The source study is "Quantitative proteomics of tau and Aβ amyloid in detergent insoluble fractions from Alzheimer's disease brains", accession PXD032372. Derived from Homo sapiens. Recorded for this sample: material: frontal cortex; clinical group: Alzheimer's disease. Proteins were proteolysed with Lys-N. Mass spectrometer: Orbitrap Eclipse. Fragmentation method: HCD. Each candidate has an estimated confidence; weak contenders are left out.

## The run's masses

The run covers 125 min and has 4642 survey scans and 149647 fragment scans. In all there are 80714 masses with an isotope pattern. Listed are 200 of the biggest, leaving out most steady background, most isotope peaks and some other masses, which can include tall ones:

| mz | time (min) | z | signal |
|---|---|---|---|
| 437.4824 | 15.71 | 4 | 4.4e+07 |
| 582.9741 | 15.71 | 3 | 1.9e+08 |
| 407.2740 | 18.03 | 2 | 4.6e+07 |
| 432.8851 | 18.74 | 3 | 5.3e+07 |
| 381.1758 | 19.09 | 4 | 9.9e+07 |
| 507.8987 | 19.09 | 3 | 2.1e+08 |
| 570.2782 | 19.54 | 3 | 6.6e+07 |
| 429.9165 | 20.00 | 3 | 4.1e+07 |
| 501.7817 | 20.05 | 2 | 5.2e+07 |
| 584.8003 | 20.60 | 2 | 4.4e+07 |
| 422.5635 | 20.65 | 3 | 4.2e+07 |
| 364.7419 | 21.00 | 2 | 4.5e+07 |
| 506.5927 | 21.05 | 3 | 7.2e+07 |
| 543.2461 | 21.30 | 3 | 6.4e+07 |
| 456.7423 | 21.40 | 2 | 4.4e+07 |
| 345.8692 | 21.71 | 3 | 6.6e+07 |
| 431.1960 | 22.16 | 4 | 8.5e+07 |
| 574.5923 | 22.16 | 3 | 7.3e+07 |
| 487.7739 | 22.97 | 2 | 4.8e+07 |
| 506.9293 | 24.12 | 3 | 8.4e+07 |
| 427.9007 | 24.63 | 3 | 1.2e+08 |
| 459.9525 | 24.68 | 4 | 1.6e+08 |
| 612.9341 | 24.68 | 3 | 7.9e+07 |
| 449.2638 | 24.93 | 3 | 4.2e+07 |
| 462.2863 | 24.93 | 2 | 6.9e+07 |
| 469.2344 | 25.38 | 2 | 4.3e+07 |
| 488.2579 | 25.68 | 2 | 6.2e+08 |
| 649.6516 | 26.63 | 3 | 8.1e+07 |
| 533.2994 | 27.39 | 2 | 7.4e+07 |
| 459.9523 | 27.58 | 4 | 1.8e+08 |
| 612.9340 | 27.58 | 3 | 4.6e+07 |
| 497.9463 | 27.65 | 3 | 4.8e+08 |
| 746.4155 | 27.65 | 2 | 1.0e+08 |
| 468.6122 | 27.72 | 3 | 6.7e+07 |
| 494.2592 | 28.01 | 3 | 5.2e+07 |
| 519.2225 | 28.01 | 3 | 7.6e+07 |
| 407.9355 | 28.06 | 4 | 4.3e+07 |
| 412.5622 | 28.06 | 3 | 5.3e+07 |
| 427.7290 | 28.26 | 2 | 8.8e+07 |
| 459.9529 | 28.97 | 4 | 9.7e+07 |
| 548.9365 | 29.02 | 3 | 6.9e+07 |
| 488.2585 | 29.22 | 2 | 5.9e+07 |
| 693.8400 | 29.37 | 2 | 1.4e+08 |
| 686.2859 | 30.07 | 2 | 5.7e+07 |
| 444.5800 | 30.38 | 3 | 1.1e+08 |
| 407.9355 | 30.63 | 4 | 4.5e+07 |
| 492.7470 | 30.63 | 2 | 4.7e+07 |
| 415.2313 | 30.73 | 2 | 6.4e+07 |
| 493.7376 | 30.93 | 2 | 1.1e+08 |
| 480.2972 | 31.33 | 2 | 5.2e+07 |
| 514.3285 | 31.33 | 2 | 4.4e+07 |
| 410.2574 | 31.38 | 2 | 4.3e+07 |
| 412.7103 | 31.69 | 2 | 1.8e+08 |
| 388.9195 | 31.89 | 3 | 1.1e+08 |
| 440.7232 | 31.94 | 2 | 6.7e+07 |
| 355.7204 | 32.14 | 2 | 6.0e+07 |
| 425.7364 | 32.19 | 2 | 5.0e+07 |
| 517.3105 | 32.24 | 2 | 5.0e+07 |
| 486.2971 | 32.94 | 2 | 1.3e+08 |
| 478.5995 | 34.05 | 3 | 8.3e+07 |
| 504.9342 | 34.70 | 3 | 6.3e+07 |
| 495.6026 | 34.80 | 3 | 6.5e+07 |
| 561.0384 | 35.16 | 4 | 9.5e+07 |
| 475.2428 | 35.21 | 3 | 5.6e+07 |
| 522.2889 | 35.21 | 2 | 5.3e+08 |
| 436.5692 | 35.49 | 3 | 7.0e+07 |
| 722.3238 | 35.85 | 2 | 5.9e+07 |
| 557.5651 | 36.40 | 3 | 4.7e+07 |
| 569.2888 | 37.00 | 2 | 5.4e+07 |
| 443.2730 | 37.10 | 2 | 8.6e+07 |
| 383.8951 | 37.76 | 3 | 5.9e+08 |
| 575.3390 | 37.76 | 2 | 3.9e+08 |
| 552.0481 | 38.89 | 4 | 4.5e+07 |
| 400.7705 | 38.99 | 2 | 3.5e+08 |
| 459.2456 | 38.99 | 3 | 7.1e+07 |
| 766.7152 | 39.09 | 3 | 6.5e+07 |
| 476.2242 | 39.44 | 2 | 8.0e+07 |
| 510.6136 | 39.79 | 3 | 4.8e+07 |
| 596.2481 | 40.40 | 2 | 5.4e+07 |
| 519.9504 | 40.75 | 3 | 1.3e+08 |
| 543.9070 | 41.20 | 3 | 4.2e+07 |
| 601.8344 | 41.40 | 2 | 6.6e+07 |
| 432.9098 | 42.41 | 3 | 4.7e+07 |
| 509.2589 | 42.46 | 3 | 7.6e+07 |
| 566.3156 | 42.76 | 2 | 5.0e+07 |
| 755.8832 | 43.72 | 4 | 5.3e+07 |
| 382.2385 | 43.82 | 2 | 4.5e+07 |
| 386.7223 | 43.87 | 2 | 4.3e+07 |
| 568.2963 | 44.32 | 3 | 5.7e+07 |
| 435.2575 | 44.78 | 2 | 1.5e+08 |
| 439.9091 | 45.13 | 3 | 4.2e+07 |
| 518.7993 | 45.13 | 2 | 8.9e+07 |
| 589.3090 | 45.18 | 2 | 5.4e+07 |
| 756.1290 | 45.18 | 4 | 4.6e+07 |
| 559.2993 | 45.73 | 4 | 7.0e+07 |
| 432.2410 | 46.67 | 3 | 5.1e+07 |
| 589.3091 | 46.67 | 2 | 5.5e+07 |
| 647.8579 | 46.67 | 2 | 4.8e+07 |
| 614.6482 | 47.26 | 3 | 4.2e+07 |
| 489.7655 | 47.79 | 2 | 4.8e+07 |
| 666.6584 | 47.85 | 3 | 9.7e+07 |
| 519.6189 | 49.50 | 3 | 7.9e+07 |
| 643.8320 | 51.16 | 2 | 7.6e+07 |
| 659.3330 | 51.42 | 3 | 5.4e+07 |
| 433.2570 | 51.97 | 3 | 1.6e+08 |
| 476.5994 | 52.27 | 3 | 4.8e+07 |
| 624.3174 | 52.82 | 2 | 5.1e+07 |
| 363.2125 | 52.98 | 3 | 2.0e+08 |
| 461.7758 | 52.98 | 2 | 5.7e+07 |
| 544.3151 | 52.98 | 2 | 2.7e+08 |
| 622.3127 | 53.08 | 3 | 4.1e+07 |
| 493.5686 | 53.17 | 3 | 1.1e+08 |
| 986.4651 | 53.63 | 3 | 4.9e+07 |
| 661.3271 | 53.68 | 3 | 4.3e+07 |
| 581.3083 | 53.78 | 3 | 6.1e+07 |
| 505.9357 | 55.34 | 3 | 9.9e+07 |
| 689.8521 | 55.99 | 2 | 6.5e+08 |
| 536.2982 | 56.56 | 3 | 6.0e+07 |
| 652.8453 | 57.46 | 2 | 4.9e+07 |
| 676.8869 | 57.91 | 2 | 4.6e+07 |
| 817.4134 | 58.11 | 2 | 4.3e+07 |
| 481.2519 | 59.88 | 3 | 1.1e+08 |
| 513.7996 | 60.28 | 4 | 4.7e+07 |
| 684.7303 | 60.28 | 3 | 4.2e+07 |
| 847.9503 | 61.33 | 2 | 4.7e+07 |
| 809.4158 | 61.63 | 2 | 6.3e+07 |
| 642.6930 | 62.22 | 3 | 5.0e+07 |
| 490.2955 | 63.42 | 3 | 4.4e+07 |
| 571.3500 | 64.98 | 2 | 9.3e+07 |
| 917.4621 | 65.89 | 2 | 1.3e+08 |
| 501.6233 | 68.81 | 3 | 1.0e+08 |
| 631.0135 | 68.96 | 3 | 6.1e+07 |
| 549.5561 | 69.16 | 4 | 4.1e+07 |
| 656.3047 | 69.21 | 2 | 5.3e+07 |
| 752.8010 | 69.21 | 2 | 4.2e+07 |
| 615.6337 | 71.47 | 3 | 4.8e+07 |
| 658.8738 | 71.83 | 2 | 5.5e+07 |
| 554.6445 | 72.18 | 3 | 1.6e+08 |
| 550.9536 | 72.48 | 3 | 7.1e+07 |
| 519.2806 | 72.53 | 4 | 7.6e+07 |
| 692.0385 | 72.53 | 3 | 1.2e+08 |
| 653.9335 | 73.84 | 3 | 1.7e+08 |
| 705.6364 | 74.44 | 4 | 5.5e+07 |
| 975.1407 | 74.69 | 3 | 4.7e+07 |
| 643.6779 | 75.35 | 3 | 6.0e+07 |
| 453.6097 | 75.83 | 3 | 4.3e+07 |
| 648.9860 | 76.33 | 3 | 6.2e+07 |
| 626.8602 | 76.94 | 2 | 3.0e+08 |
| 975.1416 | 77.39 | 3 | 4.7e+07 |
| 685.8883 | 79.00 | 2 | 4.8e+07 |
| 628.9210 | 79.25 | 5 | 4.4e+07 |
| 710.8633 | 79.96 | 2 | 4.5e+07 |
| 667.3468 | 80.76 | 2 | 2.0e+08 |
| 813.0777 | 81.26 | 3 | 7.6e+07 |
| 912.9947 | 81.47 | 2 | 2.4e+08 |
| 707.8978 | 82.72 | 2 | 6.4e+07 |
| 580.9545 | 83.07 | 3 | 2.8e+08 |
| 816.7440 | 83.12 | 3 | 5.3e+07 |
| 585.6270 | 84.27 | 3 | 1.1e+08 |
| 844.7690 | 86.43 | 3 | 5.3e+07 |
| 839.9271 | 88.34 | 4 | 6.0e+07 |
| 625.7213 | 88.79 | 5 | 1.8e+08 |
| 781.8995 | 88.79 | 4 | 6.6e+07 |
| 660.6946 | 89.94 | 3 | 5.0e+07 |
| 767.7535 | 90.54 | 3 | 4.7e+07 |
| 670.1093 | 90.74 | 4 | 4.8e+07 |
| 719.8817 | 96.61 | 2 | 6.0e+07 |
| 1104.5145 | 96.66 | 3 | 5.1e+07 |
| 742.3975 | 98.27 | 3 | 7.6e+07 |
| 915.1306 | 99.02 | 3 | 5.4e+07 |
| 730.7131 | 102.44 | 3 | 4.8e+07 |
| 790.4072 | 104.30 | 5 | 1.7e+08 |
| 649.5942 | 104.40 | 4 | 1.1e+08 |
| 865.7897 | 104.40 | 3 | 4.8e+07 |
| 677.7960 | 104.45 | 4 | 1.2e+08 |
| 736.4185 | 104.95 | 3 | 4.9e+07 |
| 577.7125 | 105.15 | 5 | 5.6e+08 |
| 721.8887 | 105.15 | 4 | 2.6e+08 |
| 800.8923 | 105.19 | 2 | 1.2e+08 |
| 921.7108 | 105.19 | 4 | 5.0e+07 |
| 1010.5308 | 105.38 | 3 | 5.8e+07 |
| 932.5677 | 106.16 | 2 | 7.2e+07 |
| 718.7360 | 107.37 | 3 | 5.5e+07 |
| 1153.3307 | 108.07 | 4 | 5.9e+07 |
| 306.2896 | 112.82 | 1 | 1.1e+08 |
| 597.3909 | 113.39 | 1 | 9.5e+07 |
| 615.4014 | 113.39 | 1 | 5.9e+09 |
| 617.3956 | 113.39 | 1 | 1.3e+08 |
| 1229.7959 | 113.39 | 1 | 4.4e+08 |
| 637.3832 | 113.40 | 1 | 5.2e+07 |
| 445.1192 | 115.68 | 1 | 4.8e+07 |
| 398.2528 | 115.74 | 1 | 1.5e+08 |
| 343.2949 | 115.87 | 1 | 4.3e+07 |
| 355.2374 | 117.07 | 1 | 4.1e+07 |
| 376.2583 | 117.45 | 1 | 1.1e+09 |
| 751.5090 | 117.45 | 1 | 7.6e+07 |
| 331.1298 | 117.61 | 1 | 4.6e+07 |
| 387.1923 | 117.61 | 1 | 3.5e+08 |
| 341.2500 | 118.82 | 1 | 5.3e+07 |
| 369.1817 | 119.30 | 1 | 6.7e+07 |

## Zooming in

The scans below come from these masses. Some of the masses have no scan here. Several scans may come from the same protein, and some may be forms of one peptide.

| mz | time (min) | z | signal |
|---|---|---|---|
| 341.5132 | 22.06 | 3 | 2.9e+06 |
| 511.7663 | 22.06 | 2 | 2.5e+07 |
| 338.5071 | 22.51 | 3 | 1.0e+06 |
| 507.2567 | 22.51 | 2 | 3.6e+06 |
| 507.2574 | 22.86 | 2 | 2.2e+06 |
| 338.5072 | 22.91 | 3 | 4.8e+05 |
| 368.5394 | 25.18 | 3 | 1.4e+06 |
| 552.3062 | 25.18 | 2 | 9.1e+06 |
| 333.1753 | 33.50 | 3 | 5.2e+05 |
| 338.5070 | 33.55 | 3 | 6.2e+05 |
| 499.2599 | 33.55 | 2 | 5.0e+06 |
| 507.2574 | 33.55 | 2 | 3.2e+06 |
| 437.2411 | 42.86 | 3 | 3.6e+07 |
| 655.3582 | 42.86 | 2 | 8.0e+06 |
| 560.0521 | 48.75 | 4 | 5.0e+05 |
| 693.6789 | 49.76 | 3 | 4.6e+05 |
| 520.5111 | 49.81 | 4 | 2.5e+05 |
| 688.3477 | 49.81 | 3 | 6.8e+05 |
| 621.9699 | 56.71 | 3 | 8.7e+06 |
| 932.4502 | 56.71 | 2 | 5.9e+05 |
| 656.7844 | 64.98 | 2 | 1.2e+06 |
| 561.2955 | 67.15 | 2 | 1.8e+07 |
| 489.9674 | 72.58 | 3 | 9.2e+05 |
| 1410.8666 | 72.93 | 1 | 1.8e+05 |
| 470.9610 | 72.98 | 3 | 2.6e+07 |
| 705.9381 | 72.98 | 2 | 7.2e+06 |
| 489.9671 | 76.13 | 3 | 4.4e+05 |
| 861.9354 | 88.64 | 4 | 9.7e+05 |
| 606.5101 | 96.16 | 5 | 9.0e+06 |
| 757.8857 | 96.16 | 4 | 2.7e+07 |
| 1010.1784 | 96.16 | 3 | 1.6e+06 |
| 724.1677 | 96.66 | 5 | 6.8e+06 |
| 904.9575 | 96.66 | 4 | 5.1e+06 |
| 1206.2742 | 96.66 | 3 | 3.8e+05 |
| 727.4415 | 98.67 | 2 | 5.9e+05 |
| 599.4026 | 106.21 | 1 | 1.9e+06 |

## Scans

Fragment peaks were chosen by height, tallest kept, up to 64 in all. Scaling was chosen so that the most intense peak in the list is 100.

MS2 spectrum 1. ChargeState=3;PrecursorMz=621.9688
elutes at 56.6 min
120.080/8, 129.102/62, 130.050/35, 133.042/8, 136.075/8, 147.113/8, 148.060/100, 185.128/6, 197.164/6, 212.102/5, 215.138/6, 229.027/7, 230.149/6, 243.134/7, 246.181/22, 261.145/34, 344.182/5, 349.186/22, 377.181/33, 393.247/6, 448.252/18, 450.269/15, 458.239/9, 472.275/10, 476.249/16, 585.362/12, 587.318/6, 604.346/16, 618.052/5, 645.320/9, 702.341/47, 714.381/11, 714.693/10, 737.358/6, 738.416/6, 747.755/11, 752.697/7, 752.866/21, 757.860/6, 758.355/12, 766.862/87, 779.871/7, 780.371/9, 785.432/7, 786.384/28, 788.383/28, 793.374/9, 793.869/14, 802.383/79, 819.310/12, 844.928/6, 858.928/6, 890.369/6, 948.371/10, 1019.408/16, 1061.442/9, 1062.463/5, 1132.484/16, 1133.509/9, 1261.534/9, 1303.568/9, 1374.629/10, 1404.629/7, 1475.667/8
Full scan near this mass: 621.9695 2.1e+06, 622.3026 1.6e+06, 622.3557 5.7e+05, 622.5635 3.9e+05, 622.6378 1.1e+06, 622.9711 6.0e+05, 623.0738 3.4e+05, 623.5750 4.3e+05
Interpretation: KTLEIEAC[Carbamidomethyl]RGMNEALE
Match probability: 99%
Protein: Neurofilament light polypeptide (NEFL, P07196)
Annotated peaks: y1 = 148.060, b13++ = 766.862, b14++ = 802.383, b12++ = 702.341, y1-H2O = 130.050, y2 = 261.145, b6-NH3++ = 349.186, y10-H2O = 1132.484, b14-NH3++ = 793.869, b13-NH3++ = 758.355, b5 = 585.362, b4 = 472.275, y12-H2O = 1374.629, y9-H2O = 1061.442, b11++ = 645.320, y11-H2O = 1261.534, b14-H2O++ = 793.374, Imm-C(cam) = 133.042, b7 = 785.432, y2-H2O = 243.134, b2 = 230.149, b13-H2O++ = 757.860, b15++ = 858.928, AL internal = 185.128, TL internal = 215.138, TLE internal = 344.182

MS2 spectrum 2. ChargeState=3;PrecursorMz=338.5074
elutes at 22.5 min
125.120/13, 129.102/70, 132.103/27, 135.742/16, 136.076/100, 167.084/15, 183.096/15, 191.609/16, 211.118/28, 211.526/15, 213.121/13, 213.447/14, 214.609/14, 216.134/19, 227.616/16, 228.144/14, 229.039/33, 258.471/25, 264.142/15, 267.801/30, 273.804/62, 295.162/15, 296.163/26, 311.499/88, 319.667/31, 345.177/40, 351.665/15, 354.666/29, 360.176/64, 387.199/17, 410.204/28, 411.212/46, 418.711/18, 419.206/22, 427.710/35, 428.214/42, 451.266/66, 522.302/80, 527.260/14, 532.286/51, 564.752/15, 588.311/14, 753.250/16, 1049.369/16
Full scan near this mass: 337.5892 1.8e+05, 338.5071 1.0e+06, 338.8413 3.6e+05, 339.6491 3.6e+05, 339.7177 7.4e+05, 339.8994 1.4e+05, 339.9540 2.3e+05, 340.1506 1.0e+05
Interpretation: KSEM[Oxidation]ARYL
Match probability: 99%
Protein: Neurofilament light polypeptide (NEFL, P07196)
Annotated peaks: Imm-Y = 136.076, y4 = 522.302, y3 = 451.266, b6++ = 360.176, b4-CH4SO = 428.214, b3 = 345.177, y1 = 132.103, b2 = 216.134, y2 = 295.162, b6-NH3++ = 351.665

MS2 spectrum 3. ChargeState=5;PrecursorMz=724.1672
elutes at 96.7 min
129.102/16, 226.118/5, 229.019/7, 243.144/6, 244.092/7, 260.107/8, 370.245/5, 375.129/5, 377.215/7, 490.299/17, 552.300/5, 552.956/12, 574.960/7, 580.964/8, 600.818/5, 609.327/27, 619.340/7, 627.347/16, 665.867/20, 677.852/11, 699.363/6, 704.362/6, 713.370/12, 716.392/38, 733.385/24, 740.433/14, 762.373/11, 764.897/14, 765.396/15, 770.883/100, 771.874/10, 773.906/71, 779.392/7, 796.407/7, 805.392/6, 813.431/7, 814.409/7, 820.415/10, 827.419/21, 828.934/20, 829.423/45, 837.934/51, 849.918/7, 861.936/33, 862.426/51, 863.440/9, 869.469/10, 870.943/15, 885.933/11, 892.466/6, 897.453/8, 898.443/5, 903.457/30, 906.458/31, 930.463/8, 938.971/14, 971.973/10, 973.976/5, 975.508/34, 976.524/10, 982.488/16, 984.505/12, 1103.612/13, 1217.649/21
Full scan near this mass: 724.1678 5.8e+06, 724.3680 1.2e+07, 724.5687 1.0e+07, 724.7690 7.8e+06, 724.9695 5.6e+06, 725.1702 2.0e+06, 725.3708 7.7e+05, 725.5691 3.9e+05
Interpretation: KQLQELEDKQNADISAMQDTINKLENELRTT
Match probability: 99%
Protein: Neurofilament light polypeptide (NEFL, P07196)
Annotated peaks: b13++ = 770.883, y13++ = 773.906, y14++ = 837.934, y7 = 862.426, y14-NH3++ = 829.423, y12++ = 716.392, y8 = 975.508, b15-H2O++ = 861.936, b16++ = 906.458, y15++ = 903.457, y10++ = 609.327, y6 = 733.385, y10 = 1217.649, b14++ = 827.419, y11++ = 665.867, y14-H2O++ = 828.934, y4 = 490.299, y17++ = 982.488, b5 = 627.347, y13-NH3++ = 765.396, b15++ = 870.943, y16++ = 938.971, b6 = 740.433, y13-H2O++ = 764.897, y9 = 1103.612, b8 = 984.505, b12++ = 713.370, b13-NH3++ = 762.373, b11++ = 677.852, b7 = 869.469, b17++ = 971.973, b16-H2O++ = 897.453, y16-NH3++ = 930.463, MQ internal = 260.107, b15+++ = 580.964, y3 = 377.215, y5 = 619.340, QD internal = 244.092, b12-H2O++ = 704.362, NK internal = 243.144, b3 = 370.245, y9++ = 552.300, y10-NH3++ = 600.818, y17-NH3++ = 973.976

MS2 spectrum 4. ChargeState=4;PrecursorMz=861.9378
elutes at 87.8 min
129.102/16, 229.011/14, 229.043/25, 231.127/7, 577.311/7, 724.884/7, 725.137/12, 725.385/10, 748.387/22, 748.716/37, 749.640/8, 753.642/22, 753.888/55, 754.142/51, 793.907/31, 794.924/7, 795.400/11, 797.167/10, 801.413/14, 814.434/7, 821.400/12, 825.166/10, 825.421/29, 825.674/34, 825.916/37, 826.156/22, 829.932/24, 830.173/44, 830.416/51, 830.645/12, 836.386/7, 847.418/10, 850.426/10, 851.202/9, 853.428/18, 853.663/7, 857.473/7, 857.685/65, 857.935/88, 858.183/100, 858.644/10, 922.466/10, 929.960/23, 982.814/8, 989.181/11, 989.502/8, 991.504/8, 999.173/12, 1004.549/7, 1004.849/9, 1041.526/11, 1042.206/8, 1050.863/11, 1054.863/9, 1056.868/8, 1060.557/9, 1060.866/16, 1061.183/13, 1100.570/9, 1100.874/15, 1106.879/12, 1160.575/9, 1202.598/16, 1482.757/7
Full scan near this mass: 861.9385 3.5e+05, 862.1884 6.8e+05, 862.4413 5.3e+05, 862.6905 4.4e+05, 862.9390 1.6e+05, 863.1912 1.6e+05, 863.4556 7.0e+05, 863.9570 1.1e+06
Interpretation: KHSEPSRFRALYEQEIRDLRLAAEDATNE
Match probability: 60%
Protein: Neurofilament light polypeptide (NEFL, P07196), if the peptide is right
Annotated peaks: precursor-NH3++++ 2nd isotope = 858.183, precursor-NH3++++ isotope = 857.935, precursor-NH3++++ = 857.685, b18+++ isotope = 748.716, y14++ = 793.907, b15++ = 929.960, b18+++ = 748.387, y11 = 1202.598, b13++ = 801.413, y16++ = 922.466, y20++ = 1160.575

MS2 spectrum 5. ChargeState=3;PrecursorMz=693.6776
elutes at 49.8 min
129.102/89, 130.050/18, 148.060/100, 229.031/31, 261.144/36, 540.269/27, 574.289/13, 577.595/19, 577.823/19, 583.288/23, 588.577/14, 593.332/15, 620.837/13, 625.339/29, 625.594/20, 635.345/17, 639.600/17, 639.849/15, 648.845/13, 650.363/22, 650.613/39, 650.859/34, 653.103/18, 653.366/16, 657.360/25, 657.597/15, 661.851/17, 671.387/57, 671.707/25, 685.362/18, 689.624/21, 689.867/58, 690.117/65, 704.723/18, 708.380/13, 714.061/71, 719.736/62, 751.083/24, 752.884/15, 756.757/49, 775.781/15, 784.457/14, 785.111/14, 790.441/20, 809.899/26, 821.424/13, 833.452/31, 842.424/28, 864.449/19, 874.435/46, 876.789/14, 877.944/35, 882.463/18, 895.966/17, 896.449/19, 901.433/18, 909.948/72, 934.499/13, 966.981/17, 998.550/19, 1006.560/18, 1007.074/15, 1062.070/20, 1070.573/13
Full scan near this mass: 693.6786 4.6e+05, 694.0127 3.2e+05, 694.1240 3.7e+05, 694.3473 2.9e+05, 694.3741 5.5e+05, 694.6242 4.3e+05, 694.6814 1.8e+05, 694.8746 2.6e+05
Against scan 1, this peptide measures about 215.13 Da heavier. Recurring here: that scan's y1 and y2. Shifted by that mass, divided by the ion's charge: that scan's b11++ to 752.884 (b13++ here), b12++ to 809.899 (b14++ here), b13++ to 874.435 (b15++ here), b14++ to 909.948 (b16++ here).
Interpretation: KAKTLEIEAC[Carbamidomethyl]RGM[Oxidation]NEALE
Match probability: 90%
Protein: Neurofilament light polypeptide (NEFL, P07196)
Annotated peaks: y1 = 148.060, b16++ = 909.948, b15++ = 874.435, y2 = 261.144, b11++ = 650.859, b14++ = 809.899, b16-NH3++ = 901.433, y1-H2O = 130.050, b13++ = 752.884

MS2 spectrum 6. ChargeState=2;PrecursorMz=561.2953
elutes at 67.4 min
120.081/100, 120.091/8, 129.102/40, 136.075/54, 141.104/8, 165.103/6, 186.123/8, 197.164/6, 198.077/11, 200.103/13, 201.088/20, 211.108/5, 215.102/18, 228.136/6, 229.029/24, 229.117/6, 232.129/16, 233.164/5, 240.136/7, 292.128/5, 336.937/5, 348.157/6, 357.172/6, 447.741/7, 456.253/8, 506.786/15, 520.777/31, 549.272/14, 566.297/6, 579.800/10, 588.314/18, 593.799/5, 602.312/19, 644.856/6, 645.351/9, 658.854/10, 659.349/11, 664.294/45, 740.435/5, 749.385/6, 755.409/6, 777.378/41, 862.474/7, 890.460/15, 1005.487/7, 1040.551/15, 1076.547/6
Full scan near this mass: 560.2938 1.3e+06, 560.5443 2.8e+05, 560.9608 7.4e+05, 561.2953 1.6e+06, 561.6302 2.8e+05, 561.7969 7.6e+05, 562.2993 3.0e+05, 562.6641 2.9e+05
Interpretation: KEYQDLLNV
Match probability: 99%
Protein: Neurofilament light polypeptide (NEFL, P07196)
Annotated peaks: Imm-Y = 136.075, b5 = 664.294, b6 = 777.378, y2-NH3 = 215.102, y2 = 232.129, b7 = 890.460, b4 = 549.272, b2-H2O = 240.136, a6 = 749.385

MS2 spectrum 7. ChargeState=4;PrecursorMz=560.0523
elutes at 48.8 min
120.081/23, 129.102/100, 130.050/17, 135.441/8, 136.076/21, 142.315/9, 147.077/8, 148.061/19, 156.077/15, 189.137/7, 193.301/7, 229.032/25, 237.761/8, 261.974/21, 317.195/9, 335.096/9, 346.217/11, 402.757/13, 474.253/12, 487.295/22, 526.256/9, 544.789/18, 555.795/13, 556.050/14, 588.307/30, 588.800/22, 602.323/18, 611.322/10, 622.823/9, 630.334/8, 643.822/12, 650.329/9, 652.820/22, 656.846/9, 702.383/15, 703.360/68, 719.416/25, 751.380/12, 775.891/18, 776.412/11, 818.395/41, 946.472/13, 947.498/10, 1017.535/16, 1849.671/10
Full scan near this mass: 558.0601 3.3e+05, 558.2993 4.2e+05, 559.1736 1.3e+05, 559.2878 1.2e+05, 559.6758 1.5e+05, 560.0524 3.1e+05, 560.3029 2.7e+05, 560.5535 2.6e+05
Interpretation: KSRFTVLTESAAKN[Deamidated]TDAVRAA
Match probability: 98%
Protein: Neurofilament light polypeptide (NEFL, P07196)
Annotated peaks: y7 = 703.360, y8 = 818.395, y12++ = 588.307, b6 = 719.416, Imm-F = 120.081, y13++ = 652.820, y5 = 487.295, y11++ = 544.789, y6 = 602.323, y10 = 1017.535, b6-NH3 = 702.383, precursor-NH3++++ isotope = 556.050, precursor-NH3++++ = 555.795, y15-NH3++ = 751.380, y13-H2O++ = 643.822, y3 = 317.195

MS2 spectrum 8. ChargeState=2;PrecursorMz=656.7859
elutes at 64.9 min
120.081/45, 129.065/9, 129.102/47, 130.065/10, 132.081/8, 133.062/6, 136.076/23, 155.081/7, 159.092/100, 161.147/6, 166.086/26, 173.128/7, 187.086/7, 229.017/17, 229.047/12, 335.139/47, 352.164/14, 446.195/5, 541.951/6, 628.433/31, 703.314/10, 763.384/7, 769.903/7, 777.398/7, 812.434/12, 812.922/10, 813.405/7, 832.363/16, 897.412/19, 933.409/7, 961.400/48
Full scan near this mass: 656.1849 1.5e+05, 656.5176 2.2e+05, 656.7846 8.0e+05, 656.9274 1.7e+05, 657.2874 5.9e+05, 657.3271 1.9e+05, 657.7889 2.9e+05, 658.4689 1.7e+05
Interpretation: KNM[Oxidation]QNAEEWF
Match probability: 90%
Protein: Neurofilament light polypeptide (NEFL, P07196)
Annotated peaks: Imm-W = 159.092, b8 = 961.400, Imm-F = 120.081, y1 = 166.086, b7 = 832.363, y2 = 352.164, b6 = 703.314, a8 = 933.409

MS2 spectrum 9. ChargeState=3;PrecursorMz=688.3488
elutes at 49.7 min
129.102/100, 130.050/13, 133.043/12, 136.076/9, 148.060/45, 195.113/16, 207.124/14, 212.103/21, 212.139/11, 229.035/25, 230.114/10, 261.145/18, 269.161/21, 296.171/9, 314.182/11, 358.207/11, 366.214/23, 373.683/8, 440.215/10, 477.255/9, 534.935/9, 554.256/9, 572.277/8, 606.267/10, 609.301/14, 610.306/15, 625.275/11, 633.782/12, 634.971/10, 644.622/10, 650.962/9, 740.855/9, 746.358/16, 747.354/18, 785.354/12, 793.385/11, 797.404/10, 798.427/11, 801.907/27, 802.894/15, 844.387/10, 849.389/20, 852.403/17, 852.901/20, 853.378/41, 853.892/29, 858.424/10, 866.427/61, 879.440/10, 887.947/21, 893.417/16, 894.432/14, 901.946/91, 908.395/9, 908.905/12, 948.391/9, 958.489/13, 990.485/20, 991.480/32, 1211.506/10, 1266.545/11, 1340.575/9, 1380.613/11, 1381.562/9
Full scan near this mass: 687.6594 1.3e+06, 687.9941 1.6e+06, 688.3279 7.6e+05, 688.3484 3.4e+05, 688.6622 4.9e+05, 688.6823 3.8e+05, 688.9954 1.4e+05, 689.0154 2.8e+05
Relative to scan 5, the neutral mass is about 15.99 Da lighter. Shared peaks include that scan's y1 and y2. Shifted by that mass, divided by the ion's charge: scan 5's b14++ to 801.907, b15++ to 866.427, b16++ to 901.946.
Interpretation: KAKTLEIEAC[Carbamidomethyl]RGMNEALE
Match probability: 60%
Protein: Neurofilament light polypeptide (NEFL, P07196), if the peptide is right
Annotated peaks: b16++ = 901.946, b15++ = 866.427, y1 = 148.060, b14++ = 801.907, y2 = 261.145, b17++ = 958.489, y1-H2O = 130.050, Imm-C(cam) = 133.043
Apparently also in the isolation window: KTQPNLDNC[Carbamidomethyl]PFHDQPHL, 3+, precursor 687.66. Ions: y2 = 269.161, b3 = 358.207, y3 = 366.214, y5 = 609.301, y6 = 746.358

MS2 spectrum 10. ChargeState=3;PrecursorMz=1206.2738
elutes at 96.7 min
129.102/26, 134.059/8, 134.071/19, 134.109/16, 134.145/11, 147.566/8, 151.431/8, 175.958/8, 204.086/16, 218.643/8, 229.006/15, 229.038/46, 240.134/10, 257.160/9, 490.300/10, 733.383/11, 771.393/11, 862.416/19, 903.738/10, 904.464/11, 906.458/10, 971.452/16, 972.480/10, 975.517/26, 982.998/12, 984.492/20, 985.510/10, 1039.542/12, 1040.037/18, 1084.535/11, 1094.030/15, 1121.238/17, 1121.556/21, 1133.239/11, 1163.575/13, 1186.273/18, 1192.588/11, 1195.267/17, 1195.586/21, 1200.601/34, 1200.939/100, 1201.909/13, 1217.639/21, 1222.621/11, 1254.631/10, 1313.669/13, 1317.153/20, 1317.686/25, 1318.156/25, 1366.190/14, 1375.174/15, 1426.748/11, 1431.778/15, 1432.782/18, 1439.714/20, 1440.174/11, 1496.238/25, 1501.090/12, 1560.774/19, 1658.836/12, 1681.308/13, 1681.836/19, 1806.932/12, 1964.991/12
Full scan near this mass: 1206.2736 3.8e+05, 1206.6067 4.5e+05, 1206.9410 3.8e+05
The same neutral mass as scan 3, in a different charge state and at about the same time. Shared peaks include scan 3's b8, b16++, y4, y6, y7, y8 and y10.
Interpretation: KQLQELEDKQNADISAMQDTINKLENELRTT
Match probability: 90%
Protein: Neurofilament light polypeptide (NEFL, P07196)
Annotated peaks: b21++ = 1200.601, y8 = 975.517, y10 = 1217.639, b8 = 984.492, y23++ = 1317.153, y7 = 862.416, y12 isotope = 1432.782, y12 = 1431.778, y24-NH3++ = 1366.190, y30+++ = 1163.575, y6 = 733.383, b19-H2O++ = 1084.535, b10-H2O = 1222.621, b2-NH3 = 240.134, b16++ = 906.458, y4 = 490.300, b2 = 257.160

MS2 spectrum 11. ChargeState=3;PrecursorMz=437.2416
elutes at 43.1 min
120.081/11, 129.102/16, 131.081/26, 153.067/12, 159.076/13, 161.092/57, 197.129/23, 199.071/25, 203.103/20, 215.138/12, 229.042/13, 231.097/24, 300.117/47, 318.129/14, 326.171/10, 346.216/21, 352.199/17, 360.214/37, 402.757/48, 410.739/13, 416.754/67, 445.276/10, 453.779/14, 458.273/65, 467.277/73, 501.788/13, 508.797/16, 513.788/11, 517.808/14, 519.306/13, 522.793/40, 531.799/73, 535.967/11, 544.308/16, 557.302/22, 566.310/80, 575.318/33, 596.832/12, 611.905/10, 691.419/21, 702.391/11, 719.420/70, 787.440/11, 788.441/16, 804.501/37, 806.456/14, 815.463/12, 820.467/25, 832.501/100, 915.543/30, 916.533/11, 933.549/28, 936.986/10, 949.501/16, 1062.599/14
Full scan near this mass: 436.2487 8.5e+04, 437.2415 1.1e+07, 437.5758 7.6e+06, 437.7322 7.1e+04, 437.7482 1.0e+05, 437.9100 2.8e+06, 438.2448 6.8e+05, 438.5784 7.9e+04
Interpretation: KSRFTVLTESAA
Match probability: 99%
Protein: Neurofilament light polypeptide (NEFL, P07196)
Annotated peaks: b7 = 832.501, b10-H2O++ = 566.310, b8++ = 467.277, b9++ = 531.799, b6 = 719.420, b7++ = 416.754, b8-H2O++ = 458.273, y2 = 161.092, TES-H2O internal = 300.117, b9-H2O++ = 522.793, b6++ = 360.214, b10++ = 575.318, b8-H2O = 915.543, b8 = 933.549, SA-CO internal = 131.081, TE internal = 231.097, LT-H2O internal = 197.129, a6 = 691.419, TE-CO internal = 203.103, b9 = 1062.599, TES internal = 318.129, SA internal = 159.076, b4 = 519.306, LT internal = 215.138, b7-NH3 = 815.463, b6-NH3 = 702.391, Imm-F = 120.081, b8-NH3 = 916.533

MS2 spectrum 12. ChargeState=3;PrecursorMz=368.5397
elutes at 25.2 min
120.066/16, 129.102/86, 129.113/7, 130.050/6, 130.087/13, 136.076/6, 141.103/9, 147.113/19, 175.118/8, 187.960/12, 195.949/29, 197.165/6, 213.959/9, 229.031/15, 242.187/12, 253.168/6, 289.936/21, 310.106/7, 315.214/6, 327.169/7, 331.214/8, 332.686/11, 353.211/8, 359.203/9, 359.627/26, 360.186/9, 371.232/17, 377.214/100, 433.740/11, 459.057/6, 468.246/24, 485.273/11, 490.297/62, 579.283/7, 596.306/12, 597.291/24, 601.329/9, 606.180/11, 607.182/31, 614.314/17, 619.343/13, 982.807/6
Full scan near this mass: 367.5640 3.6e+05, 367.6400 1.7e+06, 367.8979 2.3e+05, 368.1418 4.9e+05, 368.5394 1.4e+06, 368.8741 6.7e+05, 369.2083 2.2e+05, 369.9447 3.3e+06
Compared with scan 3, this peptide measures about 2513.20 Da lighter. The peaks in common include scan 3's y3, y4 and y5.
Interpretation: KLENELRTT
Match probability: 99%
Protein: Neurofilament light polypeptide (NEFL, P07196)
Annotated peaks: y3 = 377.214, y4 = 490.297, b5-NH3 = 597.291, b4-NH3 = 468.246, b5 = 614.314, b3 = 371.232, y1 = 120.066, y5 = 619.343, b2 = 242.187, b5-H2O = 596.306, b7-NH3++ = 433.740, b4 = 485.273, y3-H2O = 359.203, y5-H2O = 601.329, y3-NH3 = 360.186, Imm-R = 129.113

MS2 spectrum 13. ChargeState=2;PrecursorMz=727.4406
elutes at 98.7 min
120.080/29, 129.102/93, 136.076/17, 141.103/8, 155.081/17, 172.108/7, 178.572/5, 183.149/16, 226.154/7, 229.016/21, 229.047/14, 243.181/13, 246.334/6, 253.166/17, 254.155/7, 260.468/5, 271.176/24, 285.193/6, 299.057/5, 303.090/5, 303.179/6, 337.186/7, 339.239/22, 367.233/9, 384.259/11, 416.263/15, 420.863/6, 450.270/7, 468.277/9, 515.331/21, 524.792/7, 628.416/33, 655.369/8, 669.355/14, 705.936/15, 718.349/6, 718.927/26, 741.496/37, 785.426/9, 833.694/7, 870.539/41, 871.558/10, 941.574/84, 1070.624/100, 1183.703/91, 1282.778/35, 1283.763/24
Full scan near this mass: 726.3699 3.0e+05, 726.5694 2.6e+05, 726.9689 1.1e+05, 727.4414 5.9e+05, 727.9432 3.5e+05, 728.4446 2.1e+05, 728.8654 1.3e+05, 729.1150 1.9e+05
Interpretation: [Carbamyl]-KVLEAELLVLRQ
Match probability: 90%
Protein: Neurofilament light polypeptide (NEFL, P07196)
Annotated peaks: y9 = 1070.624, y10 = 1183.703, y8 = 941.574, y7 = 870.539, y6 = 741.496, y11 = 1282.778, y5 = 628.416, precursor-NH3++ = 718.927, b2 = 271.176, y4 = 515.331, b2-H2O = 253.166, y3 = 416.263, a2 = 243.181, b3 = 384.259, b3-NH3 = 367.233, b2-NH3 = 254.155, b1 = 172.108, y2 = 303.179

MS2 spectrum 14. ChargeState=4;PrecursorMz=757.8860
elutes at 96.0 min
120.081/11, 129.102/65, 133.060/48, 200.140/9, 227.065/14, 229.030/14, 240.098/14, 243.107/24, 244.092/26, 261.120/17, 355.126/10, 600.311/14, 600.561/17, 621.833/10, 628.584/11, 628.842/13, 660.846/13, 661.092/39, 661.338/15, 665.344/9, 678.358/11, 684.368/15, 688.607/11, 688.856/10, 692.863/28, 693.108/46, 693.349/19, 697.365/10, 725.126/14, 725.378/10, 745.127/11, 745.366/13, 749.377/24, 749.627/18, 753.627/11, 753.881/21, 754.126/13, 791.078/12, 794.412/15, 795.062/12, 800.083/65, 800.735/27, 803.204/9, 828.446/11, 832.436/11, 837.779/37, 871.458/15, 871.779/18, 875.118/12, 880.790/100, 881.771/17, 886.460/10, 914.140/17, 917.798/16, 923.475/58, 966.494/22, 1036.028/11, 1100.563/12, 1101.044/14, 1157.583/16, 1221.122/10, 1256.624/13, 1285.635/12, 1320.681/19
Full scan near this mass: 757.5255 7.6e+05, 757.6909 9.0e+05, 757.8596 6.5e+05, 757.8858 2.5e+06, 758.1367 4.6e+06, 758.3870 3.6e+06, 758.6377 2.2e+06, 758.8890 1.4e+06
Interpretation: KAQLQDLNDRFASFIERVHELEQQN
Match probability: 90%
Protein: Neurofilament light polypeptide (NEFL, P07196)
Annotated peaks: b22+++ = 880.790, b20+++ = 800.083, b23+++ = 923.475, y1 = 133.060, b21+++ = 837.779, y2-NH3 = 244.092, y2-H2O = 243.107, precursor-NH3++++ isotope = 753.881, b22++ = 1320.681, y2 = 261.120, b6 = 684.368, precursor-NH3++++ 2nd isotope = 754.126, y21-H2O++ = 1285.635, precursor-NH3++++ = 753.627, b17+++ = 678.358, Imm-F = 120.081, y11-H2O++ = 688.856, b2 = 200.140, b11++ = 665.344

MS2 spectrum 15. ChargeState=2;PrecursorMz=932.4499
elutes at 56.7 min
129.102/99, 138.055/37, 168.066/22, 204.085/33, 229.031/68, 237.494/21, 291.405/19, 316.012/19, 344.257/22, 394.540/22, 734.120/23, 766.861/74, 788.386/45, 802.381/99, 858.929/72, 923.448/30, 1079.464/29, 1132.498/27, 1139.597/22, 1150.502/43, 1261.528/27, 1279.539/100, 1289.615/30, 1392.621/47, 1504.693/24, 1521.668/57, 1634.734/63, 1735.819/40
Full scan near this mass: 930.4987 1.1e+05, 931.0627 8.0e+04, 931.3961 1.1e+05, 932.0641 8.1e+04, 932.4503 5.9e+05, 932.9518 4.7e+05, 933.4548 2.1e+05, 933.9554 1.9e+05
The same neutral mass as scan 1, in a different charge state and at about the same time. Recurring here: that scan's b13++, b14++ and b15++.
Interpretation: KTLEIEAC[Carbamidomethyl]RGMNEALE
Match probability: 99%
Protein: Neurofilament light polypeptide (NEFL, P07196)
Annotated peaks: y11 = 1279.539, b14++ = 802.381, b13++ = 766.861, b15++ = 858.929, y14 = 1634.734, y13 = 1521.668, y12 = 1392.621, y10 = 1150.502, y15 = 1735.819, b11 = 1289.615, precursor-H2O++ = 923.448, y9 = 1079.464, y10-H2O = 1132.498, y11-H2O = 1261.528

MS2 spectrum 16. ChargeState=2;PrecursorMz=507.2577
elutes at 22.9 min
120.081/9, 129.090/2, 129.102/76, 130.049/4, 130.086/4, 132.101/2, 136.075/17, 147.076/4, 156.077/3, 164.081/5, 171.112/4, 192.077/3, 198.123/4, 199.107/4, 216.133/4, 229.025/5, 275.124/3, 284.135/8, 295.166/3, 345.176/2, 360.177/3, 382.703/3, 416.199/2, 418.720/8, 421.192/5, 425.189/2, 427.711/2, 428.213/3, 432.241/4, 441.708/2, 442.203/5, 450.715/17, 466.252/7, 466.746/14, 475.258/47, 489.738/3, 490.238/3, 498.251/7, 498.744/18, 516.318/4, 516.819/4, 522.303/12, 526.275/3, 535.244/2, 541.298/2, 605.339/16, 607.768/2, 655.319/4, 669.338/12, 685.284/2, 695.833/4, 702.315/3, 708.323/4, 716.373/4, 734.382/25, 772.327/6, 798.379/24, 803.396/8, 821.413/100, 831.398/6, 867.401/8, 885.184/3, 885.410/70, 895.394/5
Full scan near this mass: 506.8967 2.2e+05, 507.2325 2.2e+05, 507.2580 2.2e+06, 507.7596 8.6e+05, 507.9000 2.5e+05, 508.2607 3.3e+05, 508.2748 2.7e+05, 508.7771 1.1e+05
The same neutral mass as scan 2, in a different charge state and at about the same time. Recurring here: that scan's b2, b3, b6++, y1, y2 and y4.
Interpretation: KSEM[Oxidation]ARYL
Match probability: 99%
Protein: Neurofilament light polypeptide (NEFL, P07196)
Annotated peaks: y7-CH4SO = 821.413, y7 = 885.410, precursor-CH4SO++ = 475.258, y6-CH4SO = 734.382, y6 = 798.379, precursor-NH3++ = 498.744, Imm-Y = 136.075, y5-CH4SO = 605.339, y5 = 669.338, y4 = 522.303, y7-H2O = 867.401, precursor-H2O++ = 498.251, b2 = 216.133, b2-NH3 = 199.107, b2-H2O = 198.123, b6++ = 360.177, y2 = 295.166, b4-CH4SO = 428.213, b6-NH3 = 702.315, y1 = 132.101, b7++ = 441.708, b3 = 345.176

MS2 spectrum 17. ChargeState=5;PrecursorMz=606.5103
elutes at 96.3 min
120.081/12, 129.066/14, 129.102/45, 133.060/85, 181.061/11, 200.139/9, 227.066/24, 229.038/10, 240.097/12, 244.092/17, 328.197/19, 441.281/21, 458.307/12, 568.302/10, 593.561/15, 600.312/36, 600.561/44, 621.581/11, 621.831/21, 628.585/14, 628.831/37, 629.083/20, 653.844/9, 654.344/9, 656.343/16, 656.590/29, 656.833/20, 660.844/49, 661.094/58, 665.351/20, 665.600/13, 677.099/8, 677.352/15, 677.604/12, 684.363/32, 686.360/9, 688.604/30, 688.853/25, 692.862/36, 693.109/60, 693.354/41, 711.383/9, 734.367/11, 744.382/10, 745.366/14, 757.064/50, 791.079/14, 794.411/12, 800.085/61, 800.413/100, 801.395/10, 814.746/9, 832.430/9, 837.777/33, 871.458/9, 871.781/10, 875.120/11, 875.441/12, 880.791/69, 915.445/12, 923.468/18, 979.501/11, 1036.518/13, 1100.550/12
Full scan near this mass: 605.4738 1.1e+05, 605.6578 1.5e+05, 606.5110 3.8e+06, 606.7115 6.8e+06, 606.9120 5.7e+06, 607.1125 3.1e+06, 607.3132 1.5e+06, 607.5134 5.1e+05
The same neutral mass as scan 14, in a different charge state and at about the same time. The peaks in common include that scan's b2, b6, b11++, b20+++, b21+++, b22+++, b23+++ and y1.
Interpretation: KAQLQDLNDRFASFIERVHELEQQN
Match probability: 99%
Protein: Neurofilament light polypeptide (NEFL, P07196)
Annotated peaks: b20+++ isotope = 800.413, y1 = 133.060, b22+++ = 880.791, b20+++ = 800.085, b19+++ = 757.064, b21+++ = 837.777, b6 = 684.363, y11-H2O++ = 688.853, b4 = 441.281, b11-NH3++ = 656.833, b11++ = 665.351, b3 = 328.197, b23+++ = 923.468, y2-NH3 = 244.092, b11-H2O++ = 656.343, y15-NH3++ = 915.445, Imm-F = 120.081, b13++ = 744.382, b18+++ = 711.383, b2 = 200.139

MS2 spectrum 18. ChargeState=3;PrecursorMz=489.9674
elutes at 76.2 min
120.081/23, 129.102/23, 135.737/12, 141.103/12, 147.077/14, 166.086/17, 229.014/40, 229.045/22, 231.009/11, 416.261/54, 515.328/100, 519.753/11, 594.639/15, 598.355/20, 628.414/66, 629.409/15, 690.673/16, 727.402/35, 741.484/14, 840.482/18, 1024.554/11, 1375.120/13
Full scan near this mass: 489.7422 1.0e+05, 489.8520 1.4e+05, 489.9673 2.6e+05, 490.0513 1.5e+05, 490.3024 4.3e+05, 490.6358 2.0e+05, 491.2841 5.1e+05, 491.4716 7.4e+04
Compared with scan 13, the neutral mass is about 14.01 Da heavier. Shared peaks include scan 13's y3, y4 and y5.
Interpretation: KVLE[Carbamidomethyl]AELLVLRQ
Match probability: 50%
Alternatives: [Carbamidomethyl]-KVLEAELLVLRQ, 15%
Protein: Neurofilament light polypeptide (NEFL, P07196), if the peptide is right
Annotated peaks (top candidate): y4 = 515.328, y5 = 628.414, y3 = 416.261, b6 = 727.402, b5 = 598.355, b7 = 840.482, y1 = 147.077

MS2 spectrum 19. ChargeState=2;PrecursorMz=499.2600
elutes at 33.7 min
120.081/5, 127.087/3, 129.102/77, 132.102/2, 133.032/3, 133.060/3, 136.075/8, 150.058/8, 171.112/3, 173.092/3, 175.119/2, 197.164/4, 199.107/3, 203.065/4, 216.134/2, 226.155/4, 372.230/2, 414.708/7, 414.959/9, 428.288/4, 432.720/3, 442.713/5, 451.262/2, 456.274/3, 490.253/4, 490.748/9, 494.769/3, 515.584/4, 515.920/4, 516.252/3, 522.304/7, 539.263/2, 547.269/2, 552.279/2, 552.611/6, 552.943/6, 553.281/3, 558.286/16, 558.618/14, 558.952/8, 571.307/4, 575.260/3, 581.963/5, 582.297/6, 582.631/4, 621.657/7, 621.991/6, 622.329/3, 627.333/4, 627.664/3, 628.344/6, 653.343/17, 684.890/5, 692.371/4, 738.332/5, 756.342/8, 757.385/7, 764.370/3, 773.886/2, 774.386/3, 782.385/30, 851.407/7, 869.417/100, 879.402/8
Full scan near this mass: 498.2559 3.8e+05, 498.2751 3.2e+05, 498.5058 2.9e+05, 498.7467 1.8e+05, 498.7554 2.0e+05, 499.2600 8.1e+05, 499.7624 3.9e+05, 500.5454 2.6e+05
Relative to scan 2, the neutral mass is about 15.99 Da lighter. Shared peaks include scan 2's b2, y1, y3 and y4.
Interpretation: KSEMARYL
Match probability: 99%
Protein: Neurofilament light polypeptide (NEFL, P07196)
Annotated peaks: y7 = 869.417, y6 = 782.385, y5 = 653.343, precursor-NH3++ = 490.748, Imm-Y = 136.075, y7-H2O = 851.407, y4 = 522.304, precursor-H2O++ = 490.253, b2-NH3 = 199.107, y6-H2O = 764.370, y1 = 132.102, y3 = 451.262, b2 = 216.134

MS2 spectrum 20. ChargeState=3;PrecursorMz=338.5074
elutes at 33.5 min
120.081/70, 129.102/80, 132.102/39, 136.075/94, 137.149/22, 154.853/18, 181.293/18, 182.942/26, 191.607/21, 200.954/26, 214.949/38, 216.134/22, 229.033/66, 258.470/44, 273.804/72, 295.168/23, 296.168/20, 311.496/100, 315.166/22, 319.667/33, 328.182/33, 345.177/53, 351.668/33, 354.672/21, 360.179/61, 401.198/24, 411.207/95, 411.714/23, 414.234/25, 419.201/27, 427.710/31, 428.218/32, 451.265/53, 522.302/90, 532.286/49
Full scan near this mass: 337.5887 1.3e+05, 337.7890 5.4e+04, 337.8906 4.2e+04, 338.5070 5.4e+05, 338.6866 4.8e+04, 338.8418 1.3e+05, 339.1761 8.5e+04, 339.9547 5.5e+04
The same precursor as scan 2, but 11 min later. The peaks in common include scan 2's b2, b3, b6++, y1, y2, y3 and y4.
Interpretation: KSEM[Oxidation]ARYL
Match probability: 99%
Protein: Neurofilament light polypeptide (NEFL, P07196)
Annotated peaks: Imm-Y = 136.075, y4 = 522.302, b6++ = 360.179, b3 = 345.177, y3 = 451.265, y1 = 132.102, b6-NH3++ = 351.668, b4-CH4SO = 428.218, y2 = 295.168, b2 = 216.134

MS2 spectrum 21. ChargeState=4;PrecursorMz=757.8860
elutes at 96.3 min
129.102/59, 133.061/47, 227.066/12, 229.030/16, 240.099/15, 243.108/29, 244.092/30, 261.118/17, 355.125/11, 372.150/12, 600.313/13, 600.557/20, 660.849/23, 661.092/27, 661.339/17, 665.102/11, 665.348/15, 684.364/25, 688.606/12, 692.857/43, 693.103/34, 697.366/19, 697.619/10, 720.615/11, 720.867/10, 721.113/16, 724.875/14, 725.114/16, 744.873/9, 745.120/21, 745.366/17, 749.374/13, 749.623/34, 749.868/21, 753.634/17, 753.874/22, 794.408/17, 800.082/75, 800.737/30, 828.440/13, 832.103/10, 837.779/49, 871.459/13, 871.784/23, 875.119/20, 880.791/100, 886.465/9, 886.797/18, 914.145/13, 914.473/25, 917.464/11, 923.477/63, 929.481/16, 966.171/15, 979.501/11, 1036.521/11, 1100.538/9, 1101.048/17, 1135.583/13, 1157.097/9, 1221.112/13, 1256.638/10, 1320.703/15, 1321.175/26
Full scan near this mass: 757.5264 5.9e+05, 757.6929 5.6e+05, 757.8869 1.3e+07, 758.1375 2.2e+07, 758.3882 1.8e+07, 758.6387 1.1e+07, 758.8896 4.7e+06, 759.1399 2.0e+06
Same precursor as scan 14 and at about the same time. The peaks in common include that scan's b11++, b20+++, b21+++, b22++, b22+++, b23+++, y1 and y2.
Interpretation: KAQLQDLNDRFASFIERVHELEQQN
Match probability: 90%
Protein: Neurofilament light polypeptide (NEFL, P07196)
Annotated peaks: b22+++ = 880.791, b20+++ = 800.082, b23+++ = 923.477, b21+++ = 837.779, y1 = 133.061, y2-NH3 = 244.092, y2-H2O = 243.108, b6 = 684.364, y2 = 261.118, precursor-NH3++++ = 753.634, b24+++ = 966.171, b22++ = 1320.703, b11++ = 665.348, y3-NH3 = 372.150

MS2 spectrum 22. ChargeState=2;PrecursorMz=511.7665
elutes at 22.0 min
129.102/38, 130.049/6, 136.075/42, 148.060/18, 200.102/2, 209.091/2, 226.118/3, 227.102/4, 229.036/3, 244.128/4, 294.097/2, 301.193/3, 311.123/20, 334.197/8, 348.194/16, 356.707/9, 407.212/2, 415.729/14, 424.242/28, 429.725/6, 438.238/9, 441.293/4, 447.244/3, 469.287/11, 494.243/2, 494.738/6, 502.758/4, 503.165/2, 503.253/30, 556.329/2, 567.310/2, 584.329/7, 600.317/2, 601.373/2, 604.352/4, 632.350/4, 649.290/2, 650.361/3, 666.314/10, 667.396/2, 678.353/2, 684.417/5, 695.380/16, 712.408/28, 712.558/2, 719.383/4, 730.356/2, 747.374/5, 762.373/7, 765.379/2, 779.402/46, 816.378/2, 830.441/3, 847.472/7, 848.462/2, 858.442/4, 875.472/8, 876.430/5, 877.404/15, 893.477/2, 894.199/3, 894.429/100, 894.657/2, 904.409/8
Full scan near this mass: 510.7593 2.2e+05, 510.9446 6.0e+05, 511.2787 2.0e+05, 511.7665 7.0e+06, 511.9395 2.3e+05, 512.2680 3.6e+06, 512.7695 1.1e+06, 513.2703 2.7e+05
Interpretation: KDIRAQYE
Match probability: 99%
Protein: Neurofilament light polypeptide (NEFL, P07196)
Annotated peaks: y7 = 894.429, y6 = 779.402, Imm-Y = 136.075, precursor-NH3++ = 503.253, b6 = 712.408, y2 = 311.123, y1 = 148.060, b6-NH3++ = 348.194, b6-NH3 = 695.380, y7-NH3 = 877.404, IRAQ internal = 469.287, y5 = 666.314, b7++ = 438.238, b6++ = 356.707, b7 = 875.472, a7 = 847.472, y6-NH3 = 762.373, b7-NH3++ = 429.725, y1-H2O = 130.049, a6 = 684.417, b2-NH3 = 227.102, b2 = 244.128, precursor-H2O++ = 502.758, b7-NH3 = 858.442, b2-H2O = 226.118, AQ internal = 200.102, y5-NH3 = 649.290

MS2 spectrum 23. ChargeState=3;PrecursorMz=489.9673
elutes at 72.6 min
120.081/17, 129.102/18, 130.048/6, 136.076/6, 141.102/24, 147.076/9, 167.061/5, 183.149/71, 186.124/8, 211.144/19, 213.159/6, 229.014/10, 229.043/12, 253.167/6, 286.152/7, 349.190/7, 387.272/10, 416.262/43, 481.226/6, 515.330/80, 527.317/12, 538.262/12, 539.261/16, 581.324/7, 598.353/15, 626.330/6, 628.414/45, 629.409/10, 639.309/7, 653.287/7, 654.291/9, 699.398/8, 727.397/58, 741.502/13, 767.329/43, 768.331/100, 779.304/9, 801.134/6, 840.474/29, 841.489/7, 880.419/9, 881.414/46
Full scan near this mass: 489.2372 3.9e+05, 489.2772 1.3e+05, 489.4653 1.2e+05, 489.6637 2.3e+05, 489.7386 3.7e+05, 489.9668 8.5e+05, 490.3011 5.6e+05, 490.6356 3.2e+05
Against scan 13, this peptide measures about 14.01 Da heavier. The peaks in common include scan 13's y3, y4, y5 and y6.
Interpretation: KVLE[Carbamidomethyl]AELLVLRQ
Match probability: 65%
Alternatives: [Carbamidomethyl]-KVLEAELLVLRQ, 10%; K[Carbamidomethyl]VLEAELLVLRQ, 5%
Protein: Neurofilament light polypeptide (NEFL, P07196), if the peptide is right
Annotated peaks (top candidate): y4 = 515.330, b6 = 727.397, y5 = 628.414, y3 = 416.262, b7 = 840.474, b2-NH3 = 211.144, b5 = 598.353, y6 = 741.502, b4 = 527.317, y1 = 147.076, a6 = 699.398, y2-NH3 = 286.152, b5-NH3 = 581.324, VL internal = 213.159, y1-NH3 = 130.048

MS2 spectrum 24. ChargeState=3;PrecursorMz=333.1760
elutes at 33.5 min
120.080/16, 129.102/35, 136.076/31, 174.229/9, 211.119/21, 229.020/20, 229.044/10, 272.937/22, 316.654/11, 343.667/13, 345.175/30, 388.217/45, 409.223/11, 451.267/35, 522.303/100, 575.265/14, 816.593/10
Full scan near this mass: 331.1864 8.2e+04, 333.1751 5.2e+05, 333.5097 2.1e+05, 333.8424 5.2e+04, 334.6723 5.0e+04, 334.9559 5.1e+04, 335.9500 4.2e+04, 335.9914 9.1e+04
Compared with scan 2, this peptide measures about 15.99 Da lighter. Shared peaks include that scan's b3, y3 and y4.
Interpretation: KSEMARYL
Match probability: 90%
Protein: Neurofilament light polypeptide (NEFL, P07196)
Annotated peaks: y4 = 522.303, y3 = 451.267, Imm-Y = 136.076, b3 = 345.175, b6-NH3++ = 343.667

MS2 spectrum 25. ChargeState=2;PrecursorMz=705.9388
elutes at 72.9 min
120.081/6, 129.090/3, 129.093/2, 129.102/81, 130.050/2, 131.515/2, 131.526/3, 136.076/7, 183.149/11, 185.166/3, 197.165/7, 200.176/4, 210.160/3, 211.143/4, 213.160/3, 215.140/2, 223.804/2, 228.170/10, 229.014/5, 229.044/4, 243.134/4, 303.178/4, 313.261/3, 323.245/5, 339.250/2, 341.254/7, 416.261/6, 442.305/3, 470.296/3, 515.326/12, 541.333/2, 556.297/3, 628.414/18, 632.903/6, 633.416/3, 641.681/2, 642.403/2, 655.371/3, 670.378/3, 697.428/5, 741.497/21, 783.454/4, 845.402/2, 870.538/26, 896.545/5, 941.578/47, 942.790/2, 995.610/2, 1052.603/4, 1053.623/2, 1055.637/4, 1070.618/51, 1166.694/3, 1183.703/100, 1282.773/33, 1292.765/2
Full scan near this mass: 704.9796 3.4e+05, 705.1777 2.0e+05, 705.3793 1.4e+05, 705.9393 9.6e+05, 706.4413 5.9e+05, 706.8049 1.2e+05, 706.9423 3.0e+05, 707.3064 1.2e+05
Relative to scan 13, the neutral mass is about 43.00 Da lighter. Recurring here: scan 13's y4, y5, y6, y7, y8, y9, y10 and y11. Moved by the same mass: scan 13's b2 to 228.170, b3 to 341.254.
Interpretation: KVLEAELLVLRQ
Match probability: 99%
Protein: Neurofilament light polypeptide (NEFL, P07196)
Annotated peaks: y10 = 1183.703, y9 = 1070.618, y8 = 941.578, y11 = 1282.773, y7 = 870.538, y6 = 741.497, y5 = 628.414, y4 = 515.326, b2 = 228.170, b3 = 341.254, y3 = 416.261, b11++ = 632.903, precursor-NH3++ = 697.428, b3-H2O = 323.245, b8 = 896.545, y9-H2O = 1052.603, a2 = 200.176, b2-NH3 = 211.143, b7 = 783.454, y2 = 303.178, LE internal = 243.134, VL internal = 213.160, b4 = 470.296, b2-H2O = 210.160, a4 = 442.305, VL-CO internal = 185.166, a3 = 313.261, b6 = 670.378, LE-CO internal = 215.140, b9 = 995.610, b5 = 541.333, y1-NH3 = 130.050

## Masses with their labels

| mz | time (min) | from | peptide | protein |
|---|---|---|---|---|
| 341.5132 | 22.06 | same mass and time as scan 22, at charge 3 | KDIRAQYE | NEFL |
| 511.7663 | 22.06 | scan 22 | KDIRAQYE | NEFL |
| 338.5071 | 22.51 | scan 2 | KSEM[Oxidation]ARYL | NEFL |
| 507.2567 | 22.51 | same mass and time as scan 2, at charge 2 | KSEM[Oxidation]ARYL | NEFL |
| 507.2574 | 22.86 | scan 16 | KSEM[Oxidation]ARYL | NEFL |
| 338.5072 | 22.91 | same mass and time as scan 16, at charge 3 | KSEM[Oxidation]ARYL | NEFL |
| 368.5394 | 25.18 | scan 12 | KLENELRTT | NEFL |
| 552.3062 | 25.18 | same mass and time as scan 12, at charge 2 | KLENELRTT | NEFL |
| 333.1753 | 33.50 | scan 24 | KSEMARYL | NEFL |
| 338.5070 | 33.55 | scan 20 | KSEM[Oxidation]ARYL | NEFL |
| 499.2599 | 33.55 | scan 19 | KSEMARYL | NEFL |
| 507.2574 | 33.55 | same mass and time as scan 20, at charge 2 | KSEM[Oxidation]ARYL | NEFL |
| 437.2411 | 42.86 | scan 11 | KSRFTVLTESAA | NEFL |
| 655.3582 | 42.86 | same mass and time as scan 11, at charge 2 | KSRFTVLTESAA | NEFL |
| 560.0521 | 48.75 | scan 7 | KSRFTVLTESAAKN[Deamidated]TDAVRAA | NEFL |
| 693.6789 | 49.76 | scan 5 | KAKTLEIEAC[Carbamidomethyl]RGM[Oxidation]NEALE | NEFL |
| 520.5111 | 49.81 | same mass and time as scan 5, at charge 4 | KAKTLEIEAC[Carbamidomethyl]RGM[Oxidation]NEALE | NEFL |
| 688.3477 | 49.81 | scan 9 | KAKTLEIEAC[Carbamidomethyl]RGMNEALE (uncertain) | NEFL, if the peptide is right |
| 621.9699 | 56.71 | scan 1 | KTLEIEAC[Carbamidomethyl]RGMNEALE | NEFL |
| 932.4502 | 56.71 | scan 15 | KTLEIEAC[Carbamidomethyl]RGMNEALE | NEFL |
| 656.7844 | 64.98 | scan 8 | KNM[Oxidation]QNAEEWF | NEFL |
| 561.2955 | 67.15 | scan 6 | KEYQDLLNV | NEFL |
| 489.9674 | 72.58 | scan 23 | KVLE[Carbamidomethyl]AELLVLRQ (uncertain) | NEFL, if the peptide is right |
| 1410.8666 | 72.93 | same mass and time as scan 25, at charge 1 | KVLEAELLVLRQ | NEFL |
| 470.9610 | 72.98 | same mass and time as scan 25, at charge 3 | KVLEAELLVLRQ | NEFL |
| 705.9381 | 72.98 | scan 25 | KVLEAELLVLRQ | NEFL |
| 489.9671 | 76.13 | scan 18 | KVLE[Carbamidomethyl]AELLVLRQ (uncertain) | NEFL, if the peptide is right |
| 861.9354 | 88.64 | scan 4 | KHSEPSRFRALYEQEIRDLRLAAEDATNE (uncertain) | NEFL, if the peptide is right |
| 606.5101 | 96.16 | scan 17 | KAQLQDLNDRFASFIERVHELEQQN | NEFL |
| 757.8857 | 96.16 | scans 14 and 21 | KAQLQDLNDRFASFIERVHELEQQN | NEFL |
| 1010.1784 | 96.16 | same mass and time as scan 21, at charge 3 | KAQLQDLNDRFASFIERVHELEQQN | NEFL |
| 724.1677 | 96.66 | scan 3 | KQLQELEDKQNADISAMQDTINKLENELRTT | NEFL |
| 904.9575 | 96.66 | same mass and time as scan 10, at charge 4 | KQLQELEDKQNADISAMQDTINKLENELRTT | NEFL |
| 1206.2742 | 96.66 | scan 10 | KQLQELEDKQNADISAMQDTINKLENELRTT | NEFL |
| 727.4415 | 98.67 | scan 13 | [Carbamyl]-KVLEAELLVLRQ | NEFL |
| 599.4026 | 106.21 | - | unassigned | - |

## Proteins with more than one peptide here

- Scans 1, 2, 3, 5, 6, 7, 8, 10, 11, 12, 13, 14, 15, 16, 17, 19, 20, 21, 22, 24 and 25: 12 peptides of Neurofilament light polypeptide (NEFL, P07196). These scans cover residues 91-127, 259-266, 271-301 and 313-378 of its 543 residues. Scans 4, 9, 18 and 23 may belong here too.